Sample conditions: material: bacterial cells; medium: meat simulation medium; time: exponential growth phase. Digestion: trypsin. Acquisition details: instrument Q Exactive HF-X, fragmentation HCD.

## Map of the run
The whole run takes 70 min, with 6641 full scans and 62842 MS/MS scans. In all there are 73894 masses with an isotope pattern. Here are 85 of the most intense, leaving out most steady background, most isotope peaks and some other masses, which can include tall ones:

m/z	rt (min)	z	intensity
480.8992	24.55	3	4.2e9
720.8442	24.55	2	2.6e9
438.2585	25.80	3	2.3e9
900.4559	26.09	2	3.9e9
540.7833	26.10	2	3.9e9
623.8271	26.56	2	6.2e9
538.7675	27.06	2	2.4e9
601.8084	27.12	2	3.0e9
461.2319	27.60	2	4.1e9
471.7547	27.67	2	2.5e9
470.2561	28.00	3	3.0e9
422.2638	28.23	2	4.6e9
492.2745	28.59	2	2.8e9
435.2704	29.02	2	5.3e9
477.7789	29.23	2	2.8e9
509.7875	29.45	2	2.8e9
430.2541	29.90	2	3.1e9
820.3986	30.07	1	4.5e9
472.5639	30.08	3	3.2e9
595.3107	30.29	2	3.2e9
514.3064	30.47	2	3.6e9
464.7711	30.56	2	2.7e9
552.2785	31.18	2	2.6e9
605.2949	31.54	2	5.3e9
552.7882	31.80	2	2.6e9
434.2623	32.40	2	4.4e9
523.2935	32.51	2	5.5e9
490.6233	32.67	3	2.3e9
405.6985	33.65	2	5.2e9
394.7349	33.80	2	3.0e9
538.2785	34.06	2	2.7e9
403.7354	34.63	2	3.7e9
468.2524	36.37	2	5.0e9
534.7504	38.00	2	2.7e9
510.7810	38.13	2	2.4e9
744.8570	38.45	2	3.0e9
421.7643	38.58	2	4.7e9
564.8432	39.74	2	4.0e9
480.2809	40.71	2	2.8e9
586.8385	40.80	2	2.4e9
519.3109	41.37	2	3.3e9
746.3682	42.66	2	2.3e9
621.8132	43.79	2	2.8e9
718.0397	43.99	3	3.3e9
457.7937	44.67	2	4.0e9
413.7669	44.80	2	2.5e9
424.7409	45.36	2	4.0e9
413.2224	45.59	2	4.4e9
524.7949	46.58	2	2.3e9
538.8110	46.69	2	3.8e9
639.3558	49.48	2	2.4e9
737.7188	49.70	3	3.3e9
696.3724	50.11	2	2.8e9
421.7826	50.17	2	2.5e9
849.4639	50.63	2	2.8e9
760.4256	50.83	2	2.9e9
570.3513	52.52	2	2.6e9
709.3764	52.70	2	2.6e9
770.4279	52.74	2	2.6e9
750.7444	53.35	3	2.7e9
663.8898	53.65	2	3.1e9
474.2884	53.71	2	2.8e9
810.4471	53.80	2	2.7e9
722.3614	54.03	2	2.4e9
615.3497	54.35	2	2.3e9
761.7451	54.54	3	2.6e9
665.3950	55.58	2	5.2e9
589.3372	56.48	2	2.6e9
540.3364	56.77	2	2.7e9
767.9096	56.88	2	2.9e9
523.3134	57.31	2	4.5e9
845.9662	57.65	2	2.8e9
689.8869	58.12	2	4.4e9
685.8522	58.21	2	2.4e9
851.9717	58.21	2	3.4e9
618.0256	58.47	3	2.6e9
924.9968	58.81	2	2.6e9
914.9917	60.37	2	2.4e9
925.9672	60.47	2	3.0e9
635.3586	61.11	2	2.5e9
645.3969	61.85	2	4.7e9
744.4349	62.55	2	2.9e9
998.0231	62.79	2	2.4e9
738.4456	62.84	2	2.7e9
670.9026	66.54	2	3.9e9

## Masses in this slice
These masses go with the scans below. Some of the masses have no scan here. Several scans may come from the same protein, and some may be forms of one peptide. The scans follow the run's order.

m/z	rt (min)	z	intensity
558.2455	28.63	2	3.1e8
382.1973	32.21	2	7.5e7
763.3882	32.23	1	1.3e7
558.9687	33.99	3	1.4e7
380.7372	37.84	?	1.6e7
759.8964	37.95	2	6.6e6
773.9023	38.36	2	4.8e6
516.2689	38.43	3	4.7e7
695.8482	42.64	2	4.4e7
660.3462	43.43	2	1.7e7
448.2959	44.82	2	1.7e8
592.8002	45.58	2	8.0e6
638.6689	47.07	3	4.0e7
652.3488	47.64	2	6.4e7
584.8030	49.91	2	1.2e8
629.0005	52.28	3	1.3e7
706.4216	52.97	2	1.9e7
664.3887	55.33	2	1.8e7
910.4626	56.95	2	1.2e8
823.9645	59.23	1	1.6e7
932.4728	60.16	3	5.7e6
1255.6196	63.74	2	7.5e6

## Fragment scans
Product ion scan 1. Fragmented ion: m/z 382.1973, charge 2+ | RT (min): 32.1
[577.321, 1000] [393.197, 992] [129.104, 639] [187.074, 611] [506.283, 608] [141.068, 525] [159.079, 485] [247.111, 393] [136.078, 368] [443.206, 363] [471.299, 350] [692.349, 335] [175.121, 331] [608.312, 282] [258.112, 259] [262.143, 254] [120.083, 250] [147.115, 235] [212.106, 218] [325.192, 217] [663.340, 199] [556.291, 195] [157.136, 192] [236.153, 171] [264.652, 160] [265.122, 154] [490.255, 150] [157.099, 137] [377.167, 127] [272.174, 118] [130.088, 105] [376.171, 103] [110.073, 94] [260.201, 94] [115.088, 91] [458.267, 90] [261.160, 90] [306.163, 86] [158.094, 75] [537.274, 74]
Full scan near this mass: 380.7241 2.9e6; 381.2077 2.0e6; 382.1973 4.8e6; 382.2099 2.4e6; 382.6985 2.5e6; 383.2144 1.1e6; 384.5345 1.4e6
Likeliest peptide: ADALSMR
Assignment confidence: 0.99
Protein: Phenylalanine--tRNA ligase beta subunit (pheT, A0AAW9K3W0)
Annotated peaks:
ion	m/z
y1-NH3	158.094
a2	159.079
y1	175.121
b2	187.074
b3	258.112
y2	306.163
y3-NH3	376.171
y3	393.197
y4	506.283
y5	577.321
y6	692.349

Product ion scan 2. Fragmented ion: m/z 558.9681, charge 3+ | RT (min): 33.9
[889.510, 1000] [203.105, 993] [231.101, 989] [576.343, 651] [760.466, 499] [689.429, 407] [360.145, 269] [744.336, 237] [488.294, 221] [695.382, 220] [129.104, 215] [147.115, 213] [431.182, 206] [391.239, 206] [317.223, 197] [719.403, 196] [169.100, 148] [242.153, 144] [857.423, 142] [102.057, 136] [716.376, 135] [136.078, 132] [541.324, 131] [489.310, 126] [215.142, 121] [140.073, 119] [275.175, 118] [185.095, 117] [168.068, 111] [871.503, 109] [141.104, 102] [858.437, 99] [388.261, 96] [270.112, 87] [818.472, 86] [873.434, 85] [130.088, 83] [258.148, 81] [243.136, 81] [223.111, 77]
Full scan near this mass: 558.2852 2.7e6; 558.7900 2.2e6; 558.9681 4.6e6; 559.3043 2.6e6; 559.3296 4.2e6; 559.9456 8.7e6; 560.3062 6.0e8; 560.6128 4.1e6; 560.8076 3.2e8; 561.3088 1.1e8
Likeliest peptide: RGNTGEELVTLDDKK
Assignment confidence: 0.90
Protein: Phenylalanine--tRNA ligase beta subunit (pheT, A0AAW9K3W0)
Annotated peaks:
ion	m/z
immonium E	102.057
y1-H2O	129.104
y1-NH3	130.088
y1	147.115
y6	719.403
b7	744.336
y7	818.472
b8	857.423

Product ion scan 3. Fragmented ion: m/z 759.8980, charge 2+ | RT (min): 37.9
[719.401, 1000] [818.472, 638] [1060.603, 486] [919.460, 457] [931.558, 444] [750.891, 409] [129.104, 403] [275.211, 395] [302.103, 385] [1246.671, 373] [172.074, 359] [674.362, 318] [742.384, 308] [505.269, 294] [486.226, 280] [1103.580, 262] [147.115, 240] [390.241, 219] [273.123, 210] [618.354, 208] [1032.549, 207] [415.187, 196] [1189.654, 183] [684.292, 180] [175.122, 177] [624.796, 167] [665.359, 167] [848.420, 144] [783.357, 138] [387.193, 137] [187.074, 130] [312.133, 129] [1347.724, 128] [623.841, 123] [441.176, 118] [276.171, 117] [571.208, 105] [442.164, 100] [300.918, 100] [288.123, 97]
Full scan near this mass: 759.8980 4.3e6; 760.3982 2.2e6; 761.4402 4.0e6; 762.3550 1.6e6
Against scan 2, this peptide measures about 156.10 Da lighter. Recurring here: scan 2's y1, y6 and y7.
Likeliest peptide: GNTGEELVTLDDKK
Assignment confidence: 0.99
Protein: Phenylalanine--tRNA ligase beta subunit (pheT, A0AAW9K3W0)
Annotated peaks:
ion	m/z
y1-H2O	129.104
y1	147.115
b2	172.074
b3	273.123
y2	275.211
int(TGE)	288.123
b4-H2O	312.133
y3	390.241
b5-H2O	441.176
b5-NH3	442.164
y4	505.269
b6-NH3	571.208
y5	618.354
y11^2	623.841
y12-H2O^2	665.359
y12^2	674.362
b7-NH3	684.292
y6	719.401
parent-H2O^2	750.891
b8-NH3	783.357
y7	818.472
y8	931.558
y9	1060.603
y10	1189.654
y11	1246.671
y12	1347.724
Apparently also in the isolation window: DADIAIAEADKETR [z=2] - y1 175.122, b2 187.074, y2 276.171, b3 302.103, b4 415.187, b5 486.226, y7 848.420, y8 919.460, y9 1032.549, y10 1103.580

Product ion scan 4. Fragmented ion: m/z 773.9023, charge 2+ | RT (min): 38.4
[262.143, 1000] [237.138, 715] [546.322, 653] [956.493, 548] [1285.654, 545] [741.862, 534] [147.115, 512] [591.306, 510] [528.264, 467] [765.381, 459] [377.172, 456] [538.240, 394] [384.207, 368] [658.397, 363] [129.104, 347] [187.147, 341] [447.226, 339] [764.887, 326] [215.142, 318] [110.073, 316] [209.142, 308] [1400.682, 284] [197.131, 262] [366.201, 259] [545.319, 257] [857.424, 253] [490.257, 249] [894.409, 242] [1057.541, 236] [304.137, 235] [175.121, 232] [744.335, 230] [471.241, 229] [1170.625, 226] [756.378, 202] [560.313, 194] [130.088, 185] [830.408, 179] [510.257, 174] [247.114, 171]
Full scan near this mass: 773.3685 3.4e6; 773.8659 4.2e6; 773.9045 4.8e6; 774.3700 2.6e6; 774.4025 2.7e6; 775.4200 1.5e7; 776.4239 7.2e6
Relative to scan 2, the neutral mass is about 128.09 Da lighter. The peaks in common include that scan's b7, b8 and y1. Moved by the same mass: that scan's y6 to 591.306 (y5 here).
Likeliest peptide: RGNTGEELVTLDDK
Assignment confidence: 0.99
Protein: Phenylalanine--tRNA ligase beta subunit (pheT, A0AAW9K3W0)
Annotated peaks:
ion	m/z
y1-H2O	129.104
y1-NH3	130.088
y1	147.115
int(TL-CO)	187.147
int(TL-H2O)	197.131
int(TL)	215.142
y2	262.143
y3	377.172
y4	490.257
y5	591.306
b7	744.335
parent-H2O^2	764.887
parent-NH3^2	765.381
b8	857.424
b9	956.493
b10	1057.541
b11	1170.625
b12	1285.654
b13	1400.682

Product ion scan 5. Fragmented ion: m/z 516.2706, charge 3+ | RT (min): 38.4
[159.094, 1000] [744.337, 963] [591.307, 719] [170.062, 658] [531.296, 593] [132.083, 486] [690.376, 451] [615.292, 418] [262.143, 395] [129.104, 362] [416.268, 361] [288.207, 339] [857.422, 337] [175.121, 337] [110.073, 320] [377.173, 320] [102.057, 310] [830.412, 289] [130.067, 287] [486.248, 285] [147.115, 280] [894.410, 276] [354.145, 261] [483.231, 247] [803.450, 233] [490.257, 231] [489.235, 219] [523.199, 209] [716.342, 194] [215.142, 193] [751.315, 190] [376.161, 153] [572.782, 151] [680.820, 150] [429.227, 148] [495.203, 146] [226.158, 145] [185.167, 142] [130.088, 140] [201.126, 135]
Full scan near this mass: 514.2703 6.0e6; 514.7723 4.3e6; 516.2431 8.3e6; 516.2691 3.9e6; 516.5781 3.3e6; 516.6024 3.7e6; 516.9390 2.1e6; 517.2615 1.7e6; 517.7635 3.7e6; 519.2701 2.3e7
The same neutral mass as scan 4, in a different charge state and at about the same time. Shared peaks include that scan's b7, b8, y1, y2, y3, y4 and y5.
Likeliest peptide: RGNTGEELVTLDDK
Assignment confidence: 0.99
Protein: Phenylalanine--tRNA ligase beta subunit (pheT, A0AAW9K3W0)
Annotated peaks:
ion	m/z
immonium E	102.057
y1-H2O	129.104
y1-NH3	130.088
y1	147.115
y2	262.143
y3	377.173
b4	429.227
b5	486.248
y4	490.257
y5	591.307
b6	615.292
y6	690.376
a7	716.342
b7	744.337
b8	857.422

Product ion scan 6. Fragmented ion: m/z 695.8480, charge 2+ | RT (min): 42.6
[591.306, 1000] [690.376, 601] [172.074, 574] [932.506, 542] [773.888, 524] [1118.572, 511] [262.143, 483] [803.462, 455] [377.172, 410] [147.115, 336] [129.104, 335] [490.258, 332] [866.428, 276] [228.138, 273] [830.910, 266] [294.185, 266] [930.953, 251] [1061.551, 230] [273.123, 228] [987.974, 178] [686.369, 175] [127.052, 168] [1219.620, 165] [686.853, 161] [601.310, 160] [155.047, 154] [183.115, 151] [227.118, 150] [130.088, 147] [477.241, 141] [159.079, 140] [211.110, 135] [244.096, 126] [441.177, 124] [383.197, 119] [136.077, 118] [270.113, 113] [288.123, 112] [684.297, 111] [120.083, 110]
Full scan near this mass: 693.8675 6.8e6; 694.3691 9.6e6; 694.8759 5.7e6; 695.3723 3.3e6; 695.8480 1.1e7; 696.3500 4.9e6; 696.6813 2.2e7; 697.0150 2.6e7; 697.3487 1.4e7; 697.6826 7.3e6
Relative to scan 3, this peptide measures about 128.10 Da lighter. Shared peaks include that scan's b2, b3 and y1. Shifted by that mass: that scan's y3 to 262.143 (y2 here), y4 to 377.172 (y3 here), y5 to 490.258 (y4 here), y6 to 591.306 (y5 here), y7 to 690.376 (y6 here).
Likeliest peptide: GNTGEELVTLDDK
Assignment confidence: 0.99
Protein: Phenylalanine--tRNA ligase beta subunit (pheT, A0AAW9K3W0)
Annotated peaks:
ion	m/z
y1-H2O	129.104
y1-NH3	130.088
y1	147.115
b2-NH3	155.047
int(TG)	159.079
b2	172.074
y2	262.143
int(TGE-H2O)	270.113
b3	273.123
int(TGE)	288.123
y3	377.172
b5-H2O	441.177
y4	490.258
y5	591.306
y11-H2O^2	601.310
b7-NH3	684.297
y6	690.376
y7	803.462
y8	932.506
y9	1061.551
y10	1118.572
y11	1219.620

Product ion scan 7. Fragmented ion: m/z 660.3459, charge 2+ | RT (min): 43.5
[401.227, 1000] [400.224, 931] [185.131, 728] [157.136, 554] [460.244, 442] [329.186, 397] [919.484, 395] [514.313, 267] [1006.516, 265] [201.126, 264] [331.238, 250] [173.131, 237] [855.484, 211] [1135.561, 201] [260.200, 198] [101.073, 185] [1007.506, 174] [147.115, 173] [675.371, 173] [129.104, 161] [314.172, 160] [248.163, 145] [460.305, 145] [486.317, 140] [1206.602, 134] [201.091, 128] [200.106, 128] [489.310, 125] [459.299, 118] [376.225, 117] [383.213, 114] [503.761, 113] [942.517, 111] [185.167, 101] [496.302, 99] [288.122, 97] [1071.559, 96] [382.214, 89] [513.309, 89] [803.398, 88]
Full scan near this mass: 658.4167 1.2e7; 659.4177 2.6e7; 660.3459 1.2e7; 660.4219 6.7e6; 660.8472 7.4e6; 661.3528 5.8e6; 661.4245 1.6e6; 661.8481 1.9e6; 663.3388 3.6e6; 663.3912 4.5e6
Likeliest peptide: IAESPM[Oxidation]WLQTK
Assignment confidence: 0.98
Protein: Phenylalanine--tRNA ligase beta subunit (pheT, A0AAW9K3W0)
Annotated peaks:
ion	m/z
immonium Q	101.073
y1-H2O	129.104
y1	147.115
a2	157.136
b2	185.131
int(AE)	201.091
y2	248.163
int(AES)	288.122
b3	314.172
y3	376.225
y7^2	460.244
y4	489.310
y8^2	503.761
y7-CH4SO	855.484
y7	919.484
y8-CH4SO	942.517
y8	1006.516
y9-CH4SO	1071.559
y9	1135.561
y10	1206.602

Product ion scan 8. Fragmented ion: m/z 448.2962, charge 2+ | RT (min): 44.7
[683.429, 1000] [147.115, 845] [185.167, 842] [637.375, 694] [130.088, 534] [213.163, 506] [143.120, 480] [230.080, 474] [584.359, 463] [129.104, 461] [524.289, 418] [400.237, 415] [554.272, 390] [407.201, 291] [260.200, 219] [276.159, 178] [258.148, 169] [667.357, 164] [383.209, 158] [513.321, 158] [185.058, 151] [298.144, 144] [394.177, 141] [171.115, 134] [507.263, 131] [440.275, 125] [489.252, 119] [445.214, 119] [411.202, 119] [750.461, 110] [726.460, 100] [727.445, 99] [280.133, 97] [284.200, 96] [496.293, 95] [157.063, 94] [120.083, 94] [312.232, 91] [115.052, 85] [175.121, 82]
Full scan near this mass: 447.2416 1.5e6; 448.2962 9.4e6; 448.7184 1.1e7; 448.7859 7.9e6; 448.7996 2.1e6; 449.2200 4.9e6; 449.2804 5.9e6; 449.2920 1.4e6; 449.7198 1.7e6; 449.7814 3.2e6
Likeliest peptide: VIVALPGAR
Assignment confidence: 0.99
Protein: Phenylalanine--tRNA ligase beta subunit (pheT, A0AAW9K3W0)
Annotated peaks:
ion	m/z
y1	175.121
a2	185.167
b2	213.163
int(IVA)	284.200
b3	312.232
y4-NH3	383.209
y4	400.237
y5-NH3	496.293
y5	513.321
y6	584.359
y7	683.429

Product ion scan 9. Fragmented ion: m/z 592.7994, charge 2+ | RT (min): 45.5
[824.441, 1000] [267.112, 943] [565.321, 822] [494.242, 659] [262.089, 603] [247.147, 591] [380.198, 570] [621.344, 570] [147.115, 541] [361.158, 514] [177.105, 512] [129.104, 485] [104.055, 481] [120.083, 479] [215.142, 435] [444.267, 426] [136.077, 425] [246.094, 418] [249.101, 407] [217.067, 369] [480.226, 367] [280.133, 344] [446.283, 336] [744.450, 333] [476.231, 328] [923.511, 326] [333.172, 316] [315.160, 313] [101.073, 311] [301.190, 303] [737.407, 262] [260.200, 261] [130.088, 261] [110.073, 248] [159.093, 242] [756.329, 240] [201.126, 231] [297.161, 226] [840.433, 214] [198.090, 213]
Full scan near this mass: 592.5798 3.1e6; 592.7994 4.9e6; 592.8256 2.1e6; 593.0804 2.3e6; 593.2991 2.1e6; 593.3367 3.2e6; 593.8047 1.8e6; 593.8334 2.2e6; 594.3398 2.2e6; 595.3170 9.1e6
Likeliest peptide: M[Oxidation]NVSYQWLK
Assignment confidence: 0.99
Protein: Phenylalanine--tRNA ligase beta subunit (pheT, A0AAW9K3W0)
Annotated peaks:
ion	m/z
immonium Q	101.073
immonium M	104.055
y1-H2O	129.104
y1-NH3	130.088
immonium Y	136.077
y1	147.115
immonium W	159.093
b2-CH4SO	198.090
y2	260.200
b2	262.089
b3-CH4SO	297.161
b3	361.158
y3	446.283
y5	737.407
y6	824.441
y7	923.511

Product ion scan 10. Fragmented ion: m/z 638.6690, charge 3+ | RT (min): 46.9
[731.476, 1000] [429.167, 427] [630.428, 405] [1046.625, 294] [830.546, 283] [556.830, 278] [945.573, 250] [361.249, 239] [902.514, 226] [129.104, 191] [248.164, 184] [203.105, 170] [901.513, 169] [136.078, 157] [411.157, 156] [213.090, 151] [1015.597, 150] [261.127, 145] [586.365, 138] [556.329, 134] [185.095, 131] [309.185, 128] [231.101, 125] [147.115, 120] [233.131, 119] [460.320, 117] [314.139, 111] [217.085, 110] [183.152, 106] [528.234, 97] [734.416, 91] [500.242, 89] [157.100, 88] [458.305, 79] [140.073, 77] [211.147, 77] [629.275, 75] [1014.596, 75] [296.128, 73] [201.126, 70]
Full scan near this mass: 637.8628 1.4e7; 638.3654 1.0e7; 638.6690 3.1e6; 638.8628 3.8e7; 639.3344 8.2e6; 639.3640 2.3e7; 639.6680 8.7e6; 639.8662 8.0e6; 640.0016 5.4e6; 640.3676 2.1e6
Likeliest peptide: GVAYEVGAIYDQKPEFK
Assignment confidence: 0.60
Alternatives: something else, 0.40
Protein: Phenylalanine--tRNA ligase beta subunit (pheT, A0AAW9K3W0), if the peptide is right
Annotated peaks:
ion	m/z
a2	129.104
immonium Y	136.078
y1	147.115
b2	157.100

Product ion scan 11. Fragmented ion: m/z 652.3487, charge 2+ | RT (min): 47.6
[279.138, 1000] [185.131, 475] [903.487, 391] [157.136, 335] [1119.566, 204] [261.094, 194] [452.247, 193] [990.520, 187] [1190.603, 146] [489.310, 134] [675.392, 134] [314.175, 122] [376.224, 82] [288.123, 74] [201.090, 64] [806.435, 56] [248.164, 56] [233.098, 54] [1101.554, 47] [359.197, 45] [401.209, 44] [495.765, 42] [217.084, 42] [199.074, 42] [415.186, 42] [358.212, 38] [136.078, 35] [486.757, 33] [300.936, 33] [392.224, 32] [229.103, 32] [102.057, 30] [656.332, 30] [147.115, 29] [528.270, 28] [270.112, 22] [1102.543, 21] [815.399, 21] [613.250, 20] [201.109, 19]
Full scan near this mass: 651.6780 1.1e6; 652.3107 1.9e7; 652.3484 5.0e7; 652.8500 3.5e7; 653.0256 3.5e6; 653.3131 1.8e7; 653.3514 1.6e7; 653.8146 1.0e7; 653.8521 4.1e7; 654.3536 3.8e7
Against scan 7, this peptide measures about 15.99 Da lighter. Shared peaks include that scan's b2, b3, y1, y2, y3 and y4. Moved by the same mass, divided by the ion's charge: scan 7's y7 to 903.487, y7^2 to 452.247, y8 to 990.520, y8^2 to 495.765, y9 to 1119.566.
Likeliest peptide: IAESPMWLQTK
Assignment confidence: 0.99
Protein: Phenylalanine--tRNA ligase beta subunit (pheT, A0AAW9K3W0)
Annotated peaks:
ion	m/z
immonium E	102.057
y1	147.115
a2	157.136
b2	185.131
int(ES-H2O)	199.074
int(AE)	201.090
int(PM-CO)	201.109
int(ES)	217.084
int(PM)	229.103
y2	248.164
int(AES-H2O)	270.112
int(AES)	288.123
b3	314.175
y3-H2O	358.212
y3-NH3	359.197
y3	376.224
b4	401.209
int(PMW)	415.186
y7^2	452.247
y8-H2O^2	486.757
y4	489.310
y8^2	495.765
int(PMWL)	528.270
int(PMWLQ)	656.332
y5	675.392
y6	806.435
y7	903.487
y8	990.520
y9-H2O	1101.554
y9-NH3	1102.543
y9	1119.566
y10	1190.603

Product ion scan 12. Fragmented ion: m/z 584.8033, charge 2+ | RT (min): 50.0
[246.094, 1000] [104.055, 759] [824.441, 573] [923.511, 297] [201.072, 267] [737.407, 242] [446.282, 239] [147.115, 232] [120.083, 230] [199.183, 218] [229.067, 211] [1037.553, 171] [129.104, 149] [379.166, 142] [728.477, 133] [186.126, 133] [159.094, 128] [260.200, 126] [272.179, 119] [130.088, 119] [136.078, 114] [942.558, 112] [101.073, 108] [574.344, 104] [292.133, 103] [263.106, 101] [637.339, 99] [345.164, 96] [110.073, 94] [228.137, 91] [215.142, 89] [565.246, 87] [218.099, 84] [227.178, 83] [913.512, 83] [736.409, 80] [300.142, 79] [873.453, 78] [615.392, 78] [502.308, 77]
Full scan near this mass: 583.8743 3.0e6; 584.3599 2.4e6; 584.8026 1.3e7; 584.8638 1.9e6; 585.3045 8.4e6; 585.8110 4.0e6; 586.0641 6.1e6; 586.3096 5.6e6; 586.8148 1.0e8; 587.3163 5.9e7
Against scan 9, this peptide measures about 15.99 Da lighter. The peaks in common include scan 9's y1, y2, y3, y5, y6 and y7. Shifted by that mass: scan 9's b2 to 246.094, b3 to 345.164.
Likeliest peptide: MNVSYQWLK
Assignment confidence: 0.99
Protein: Phenylalanine--tRNA ligase beta subunit (pheT, A0AAW9K3W0)
Annotated peaks:
ion	m/z
immonium Q	101.073
immonium M	104.055
y1-H2O	129.104
y1-NH3	130.088
immonium Y	136.078
y1	147.115
immonium W	159.094
a2	218.099
b2-NH3	229.067
b2	246.094
y2	260.200
int(YQ)	292.133
b3	345.164
int(SYQ)	379.166
y3	446.282
int(SYQW)	565.246
y4	574.344
y5	737.407
y6	824.441
y7	923.511
y8	1037.553

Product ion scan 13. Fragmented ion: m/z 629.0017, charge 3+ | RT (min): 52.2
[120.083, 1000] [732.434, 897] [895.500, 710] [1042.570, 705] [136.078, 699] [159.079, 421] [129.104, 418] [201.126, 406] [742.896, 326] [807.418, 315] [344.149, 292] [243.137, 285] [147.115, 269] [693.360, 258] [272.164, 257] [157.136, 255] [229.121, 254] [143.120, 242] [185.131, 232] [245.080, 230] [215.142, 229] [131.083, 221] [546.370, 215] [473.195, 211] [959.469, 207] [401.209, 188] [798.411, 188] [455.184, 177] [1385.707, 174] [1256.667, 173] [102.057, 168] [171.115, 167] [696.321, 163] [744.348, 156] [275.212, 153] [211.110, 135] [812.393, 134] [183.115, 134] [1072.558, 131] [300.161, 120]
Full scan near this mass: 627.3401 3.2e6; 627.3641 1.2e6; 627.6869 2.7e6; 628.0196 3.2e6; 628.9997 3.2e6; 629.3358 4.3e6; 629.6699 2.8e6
Likeliest peptide: TGIEVEDVFYGETGLKK
Assignment confidence: 0.99
Protein: Phenylalanine--tRNA ligase beta subunit (pheT, A0AAW9K3W0)
Annotated peaks:
ion	m/z
immonium E	102.057
immonium F	120.083
y1-H2O	129.104
a2	131.083
immonium Y	136.078
int(GI-CO)	143.120
y1	147.115
b2	159.079
int(GI)	171.115
int(EV-CO)	201.126
int(EV-H2O)	211.110
int(IE-CO)	215.142
int(EV)	229.121
int(IE)	243.137
int(ED)	245.080
b3	272.164
y2	275.212
int(GIE)	300.161
int(VED)	344.149
b4	401.209
int(EVED)	473.195
y5	546.370
y12^2	693.360
y7	732.434
y13^2	742.896
b7	744.348
y14-H2O^2	798.411
y14^2	807.418
y8	895.500
y9	1042.570
y11	1256.667
y12	1385.707

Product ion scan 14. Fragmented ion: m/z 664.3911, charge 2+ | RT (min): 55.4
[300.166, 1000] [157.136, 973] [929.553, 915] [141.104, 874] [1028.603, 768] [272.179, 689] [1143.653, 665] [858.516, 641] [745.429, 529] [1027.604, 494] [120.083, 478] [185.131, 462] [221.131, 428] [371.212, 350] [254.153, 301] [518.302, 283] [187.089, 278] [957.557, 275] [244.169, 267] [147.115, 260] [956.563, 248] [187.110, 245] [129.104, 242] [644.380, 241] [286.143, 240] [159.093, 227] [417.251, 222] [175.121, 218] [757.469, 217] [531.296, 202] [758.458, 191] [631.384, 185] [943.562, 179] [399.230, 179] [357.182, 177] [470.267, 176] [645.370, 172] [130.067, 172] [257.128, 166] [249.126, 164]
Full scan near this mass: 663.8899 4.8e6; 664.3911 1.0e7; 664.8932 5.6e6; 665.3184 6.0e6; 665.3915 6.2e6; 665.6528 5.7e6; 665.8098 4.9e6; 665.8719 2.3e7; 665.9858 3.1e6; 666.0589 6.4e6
Likeliest peptide: AIDVALNITLER
Assignment confidence: 0.99
Protein: Phenylalanine--tRNA ligase beta subunit (pheT, A0AAW9K3W0)
Annotated peaks:
ion	m/z
a2	157.136
y1	175.121
b2	185.131
int(DVA)	286.143
b4	399.230
y3	417.251
b5	470.267
y4	518.302
y5	631.384
y6	745.429
y7	858.516
y8	929.553
y10	1143.653
Apparently also in the isolation window: LWAAQLINAAQK [z=2] - y1 147.115, b3 371.212, y5 531.296, y6 644.380, y7 757.469, y9 956.563, y10 1027.604

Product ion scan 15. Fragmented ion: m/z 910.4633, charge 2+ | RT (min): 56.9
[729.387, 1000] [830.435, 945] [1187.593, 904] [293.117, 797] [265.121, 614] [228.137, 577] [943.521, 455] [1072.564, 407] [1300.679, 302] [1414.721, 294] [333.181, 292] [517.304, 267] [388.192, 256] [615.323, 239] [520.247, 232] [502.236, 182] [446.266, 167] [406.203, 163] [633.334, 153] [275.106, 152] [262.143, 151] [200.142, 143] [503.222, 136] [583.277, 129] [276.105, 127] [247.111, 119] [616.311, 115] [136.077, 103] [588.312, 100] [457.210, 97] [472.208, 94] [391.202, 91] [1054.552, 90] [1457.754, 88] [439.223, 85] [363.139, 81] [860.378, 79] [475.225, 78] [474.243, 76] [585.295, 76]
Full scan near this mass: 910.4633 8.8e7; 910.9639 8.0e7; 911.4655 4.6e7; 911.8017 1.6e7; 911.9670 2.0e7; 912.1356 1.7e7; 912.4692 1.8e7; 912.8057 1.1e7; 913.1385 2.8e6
Likeliest peptide: EYLNLDEITPDALADK
Assignment confidence: 0.99
Protein: Phenylalanine--tRNA ligase beta subunit (pheT, A0AAW9K3W0)
Annotated peaks:
ion	m/z
immonium Y	136.077
int(LN-CO)	200.142
int(LN)	228.137
y2	262.143
a2	265.121
b2-H2O	275.106
b2	293.117
y3	333.181
b3-H2O	388.192
int(YLN)	391.202
b3	406.203
y4	446.266
int(NLDE)	472.208
b4-H2O	502.236
b4-NH3	503.222
y5	517.304
b4	520.247
int(PDALAD)	583.277
y11-H2O^2	585.295
b5-H2O	615.323
b5-NH3	616.311
b5	633.334
y7	729.387
y8	830.435
b7-NH3	860.378
y9	943.521
y10-H2O	1054.552
y10	1072.564
y11	1187.593
y12	1300.679
y13	1414.721

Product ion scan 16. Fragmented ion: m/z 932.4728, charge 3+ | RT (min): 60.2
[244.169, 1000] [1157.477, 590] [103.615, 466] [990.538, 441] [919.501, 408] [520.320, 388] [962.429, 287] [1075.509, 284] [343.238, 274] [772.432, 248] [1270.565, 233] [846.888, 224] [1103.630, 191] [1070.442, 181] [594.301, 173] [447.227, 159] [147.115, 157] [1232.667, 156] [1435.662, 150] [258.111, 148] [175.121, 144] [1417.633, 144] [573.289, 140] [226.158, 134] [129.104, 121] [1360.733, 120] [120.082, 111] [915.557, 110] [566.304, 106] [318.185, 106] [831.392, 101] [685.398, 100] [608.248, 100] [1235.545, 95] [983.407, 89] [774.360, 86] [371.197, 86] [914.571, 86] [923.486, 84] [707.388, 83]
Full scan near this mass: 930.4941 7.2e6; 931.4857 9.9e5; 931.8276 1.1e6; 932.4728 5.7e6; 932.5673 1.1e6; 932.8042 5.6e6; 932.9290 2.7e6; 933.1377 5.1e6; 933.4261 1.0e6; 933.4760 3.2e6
Likeliest peptide: MRGEVSNGMIC[Carbamidomethyl]SLQELAFSENVVPK
Assignment confidence: 0.99
Protein: Phenylalanine--tRNA ligase beta subunit (pheT, A0AAW9K3W0)
Annotated peaks:
ion	m/z
immonium F	120.082
y1-H2O	129.104
y1	147.115
y2-H2O	226.158
y2	244.169
int(QE)	258.111
y3	343.238
int(LQE)	371.197
b5	573.289
y6	685.398
y7	772.432
b7	774.360
b8	831.392
b15^2	846.888
y8	919.501
b9	962.429
y9	990.538
b10	1075.509
y10	1103.630
y11	1232.667
b11	1235.545
y12	1360.733
b13	1435.662

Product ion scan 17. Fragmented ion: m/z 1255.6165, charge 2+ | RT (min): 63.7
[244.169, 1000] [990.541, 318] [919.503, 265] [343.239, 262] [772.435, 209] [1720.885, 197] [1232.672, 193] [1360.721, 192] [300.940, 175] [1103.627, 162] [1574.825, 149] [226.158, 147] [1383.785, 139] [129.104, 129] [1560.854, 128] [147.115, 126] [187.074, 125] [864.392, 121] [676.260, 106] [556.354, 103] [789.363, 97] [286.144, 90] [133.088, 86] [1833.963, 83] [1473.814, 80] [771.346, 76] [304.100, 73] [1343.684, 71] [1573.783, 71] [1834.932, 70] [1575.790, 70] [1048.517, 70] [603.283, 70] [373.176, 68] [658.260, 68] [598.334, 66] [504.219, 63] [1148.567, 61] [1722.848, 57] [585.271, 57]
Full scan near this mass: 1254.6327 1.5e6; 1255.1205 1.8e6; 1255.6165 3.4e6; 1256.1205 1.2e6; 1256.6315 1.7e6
Likeliest peptide: GEVSN[Deamidated]GMIC[Carbamidomethyl]SLQELAFSENVVPK via the M+1 peak
Assignment confidence: 0.90
Protein: Phenylalanine--tRNA ligase beta subunit (pheT, A0AAW9K3W0)
Annotated peaks:
ion	m/z
y1-H2O	129.104
y1	147.115
b2	187.074
y2-H2O	226.158
y2	244.169
b3	286.144
int(N[Deamidated]GM)	304.100
y3	343.239
b4	373.176
y5	556.354
b7-H2O	658.260
b8-H2O	771.346
y7	772.435
b8	789.363
y8	919.503
y9	990.541
y10	1103.627
y11	1232.672
y12	1360.721
y13	1473.814
y14	1560.854
y15	1720.885
y16	1833.963

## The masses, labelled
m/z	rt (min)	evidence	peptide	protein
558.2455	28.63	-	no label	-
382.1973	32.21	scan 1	ADALSMR	pheT
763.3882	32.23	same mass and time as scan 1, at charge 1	ADALSMR	pheT
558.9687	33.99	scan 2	RGNTGEELVTLDDKK	pheT
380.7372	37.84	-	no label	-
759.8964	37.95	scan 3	GNTGEELVTLDDKK	pheT
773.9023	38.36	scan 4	RGNTGEELVTLDDK	pheT
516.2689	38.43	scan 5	RGNTGEELVTLDDK	pheT
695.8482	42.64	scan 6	GNTGEELVTLDDK	pheT
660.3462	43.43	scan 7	IAESPM[Oxidation]WLQTK	pheT
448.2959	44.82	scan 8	VIVALPGAR	pheT
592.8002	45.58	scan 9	M[Oxidation]NVSYQWLK	pheT
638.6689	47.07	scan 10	GVAYEVGAIYDQKPEFK (uncertain)	pheT, if the peptide is right
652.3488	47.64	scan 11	IAESPMWLQTK	pheT
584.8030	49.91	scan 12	MNVSYQWLK	pheT
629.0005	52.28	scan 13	TGIEVEDVFYGETGLKK	pheT
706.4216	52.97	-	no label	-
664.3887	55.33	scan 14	AIDVALNITLER	pheT
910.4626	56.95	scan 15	EYLNLDEITPDALADK	pheT
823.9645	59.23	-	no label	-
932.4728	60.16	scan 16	MRGEVSNGMIC[Carbamidomethyl]SLQELAFSENVVPK	pheT
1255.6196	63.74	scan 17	GEVSN[Deamidated]GMIC[Carbamidomethyl]SLQELAFSENVVPK via the M+1 peak	pheT

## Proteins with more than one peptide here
- Scans 1, 2, 3, 4, 5, 6, 7, 8, 9, 11, 12, 13, 14, 15, 16 and 17: 13 peptides of Phenylalanine--tRNA ligase beta subunit (pheT, A0AAW9K3W0). These scans cover residues 1-25, 29-45, 91-99, 111-135, 174-180, 236-246, 290-304 and 410-421 of its 805 residues. Scan 10 may belong here too.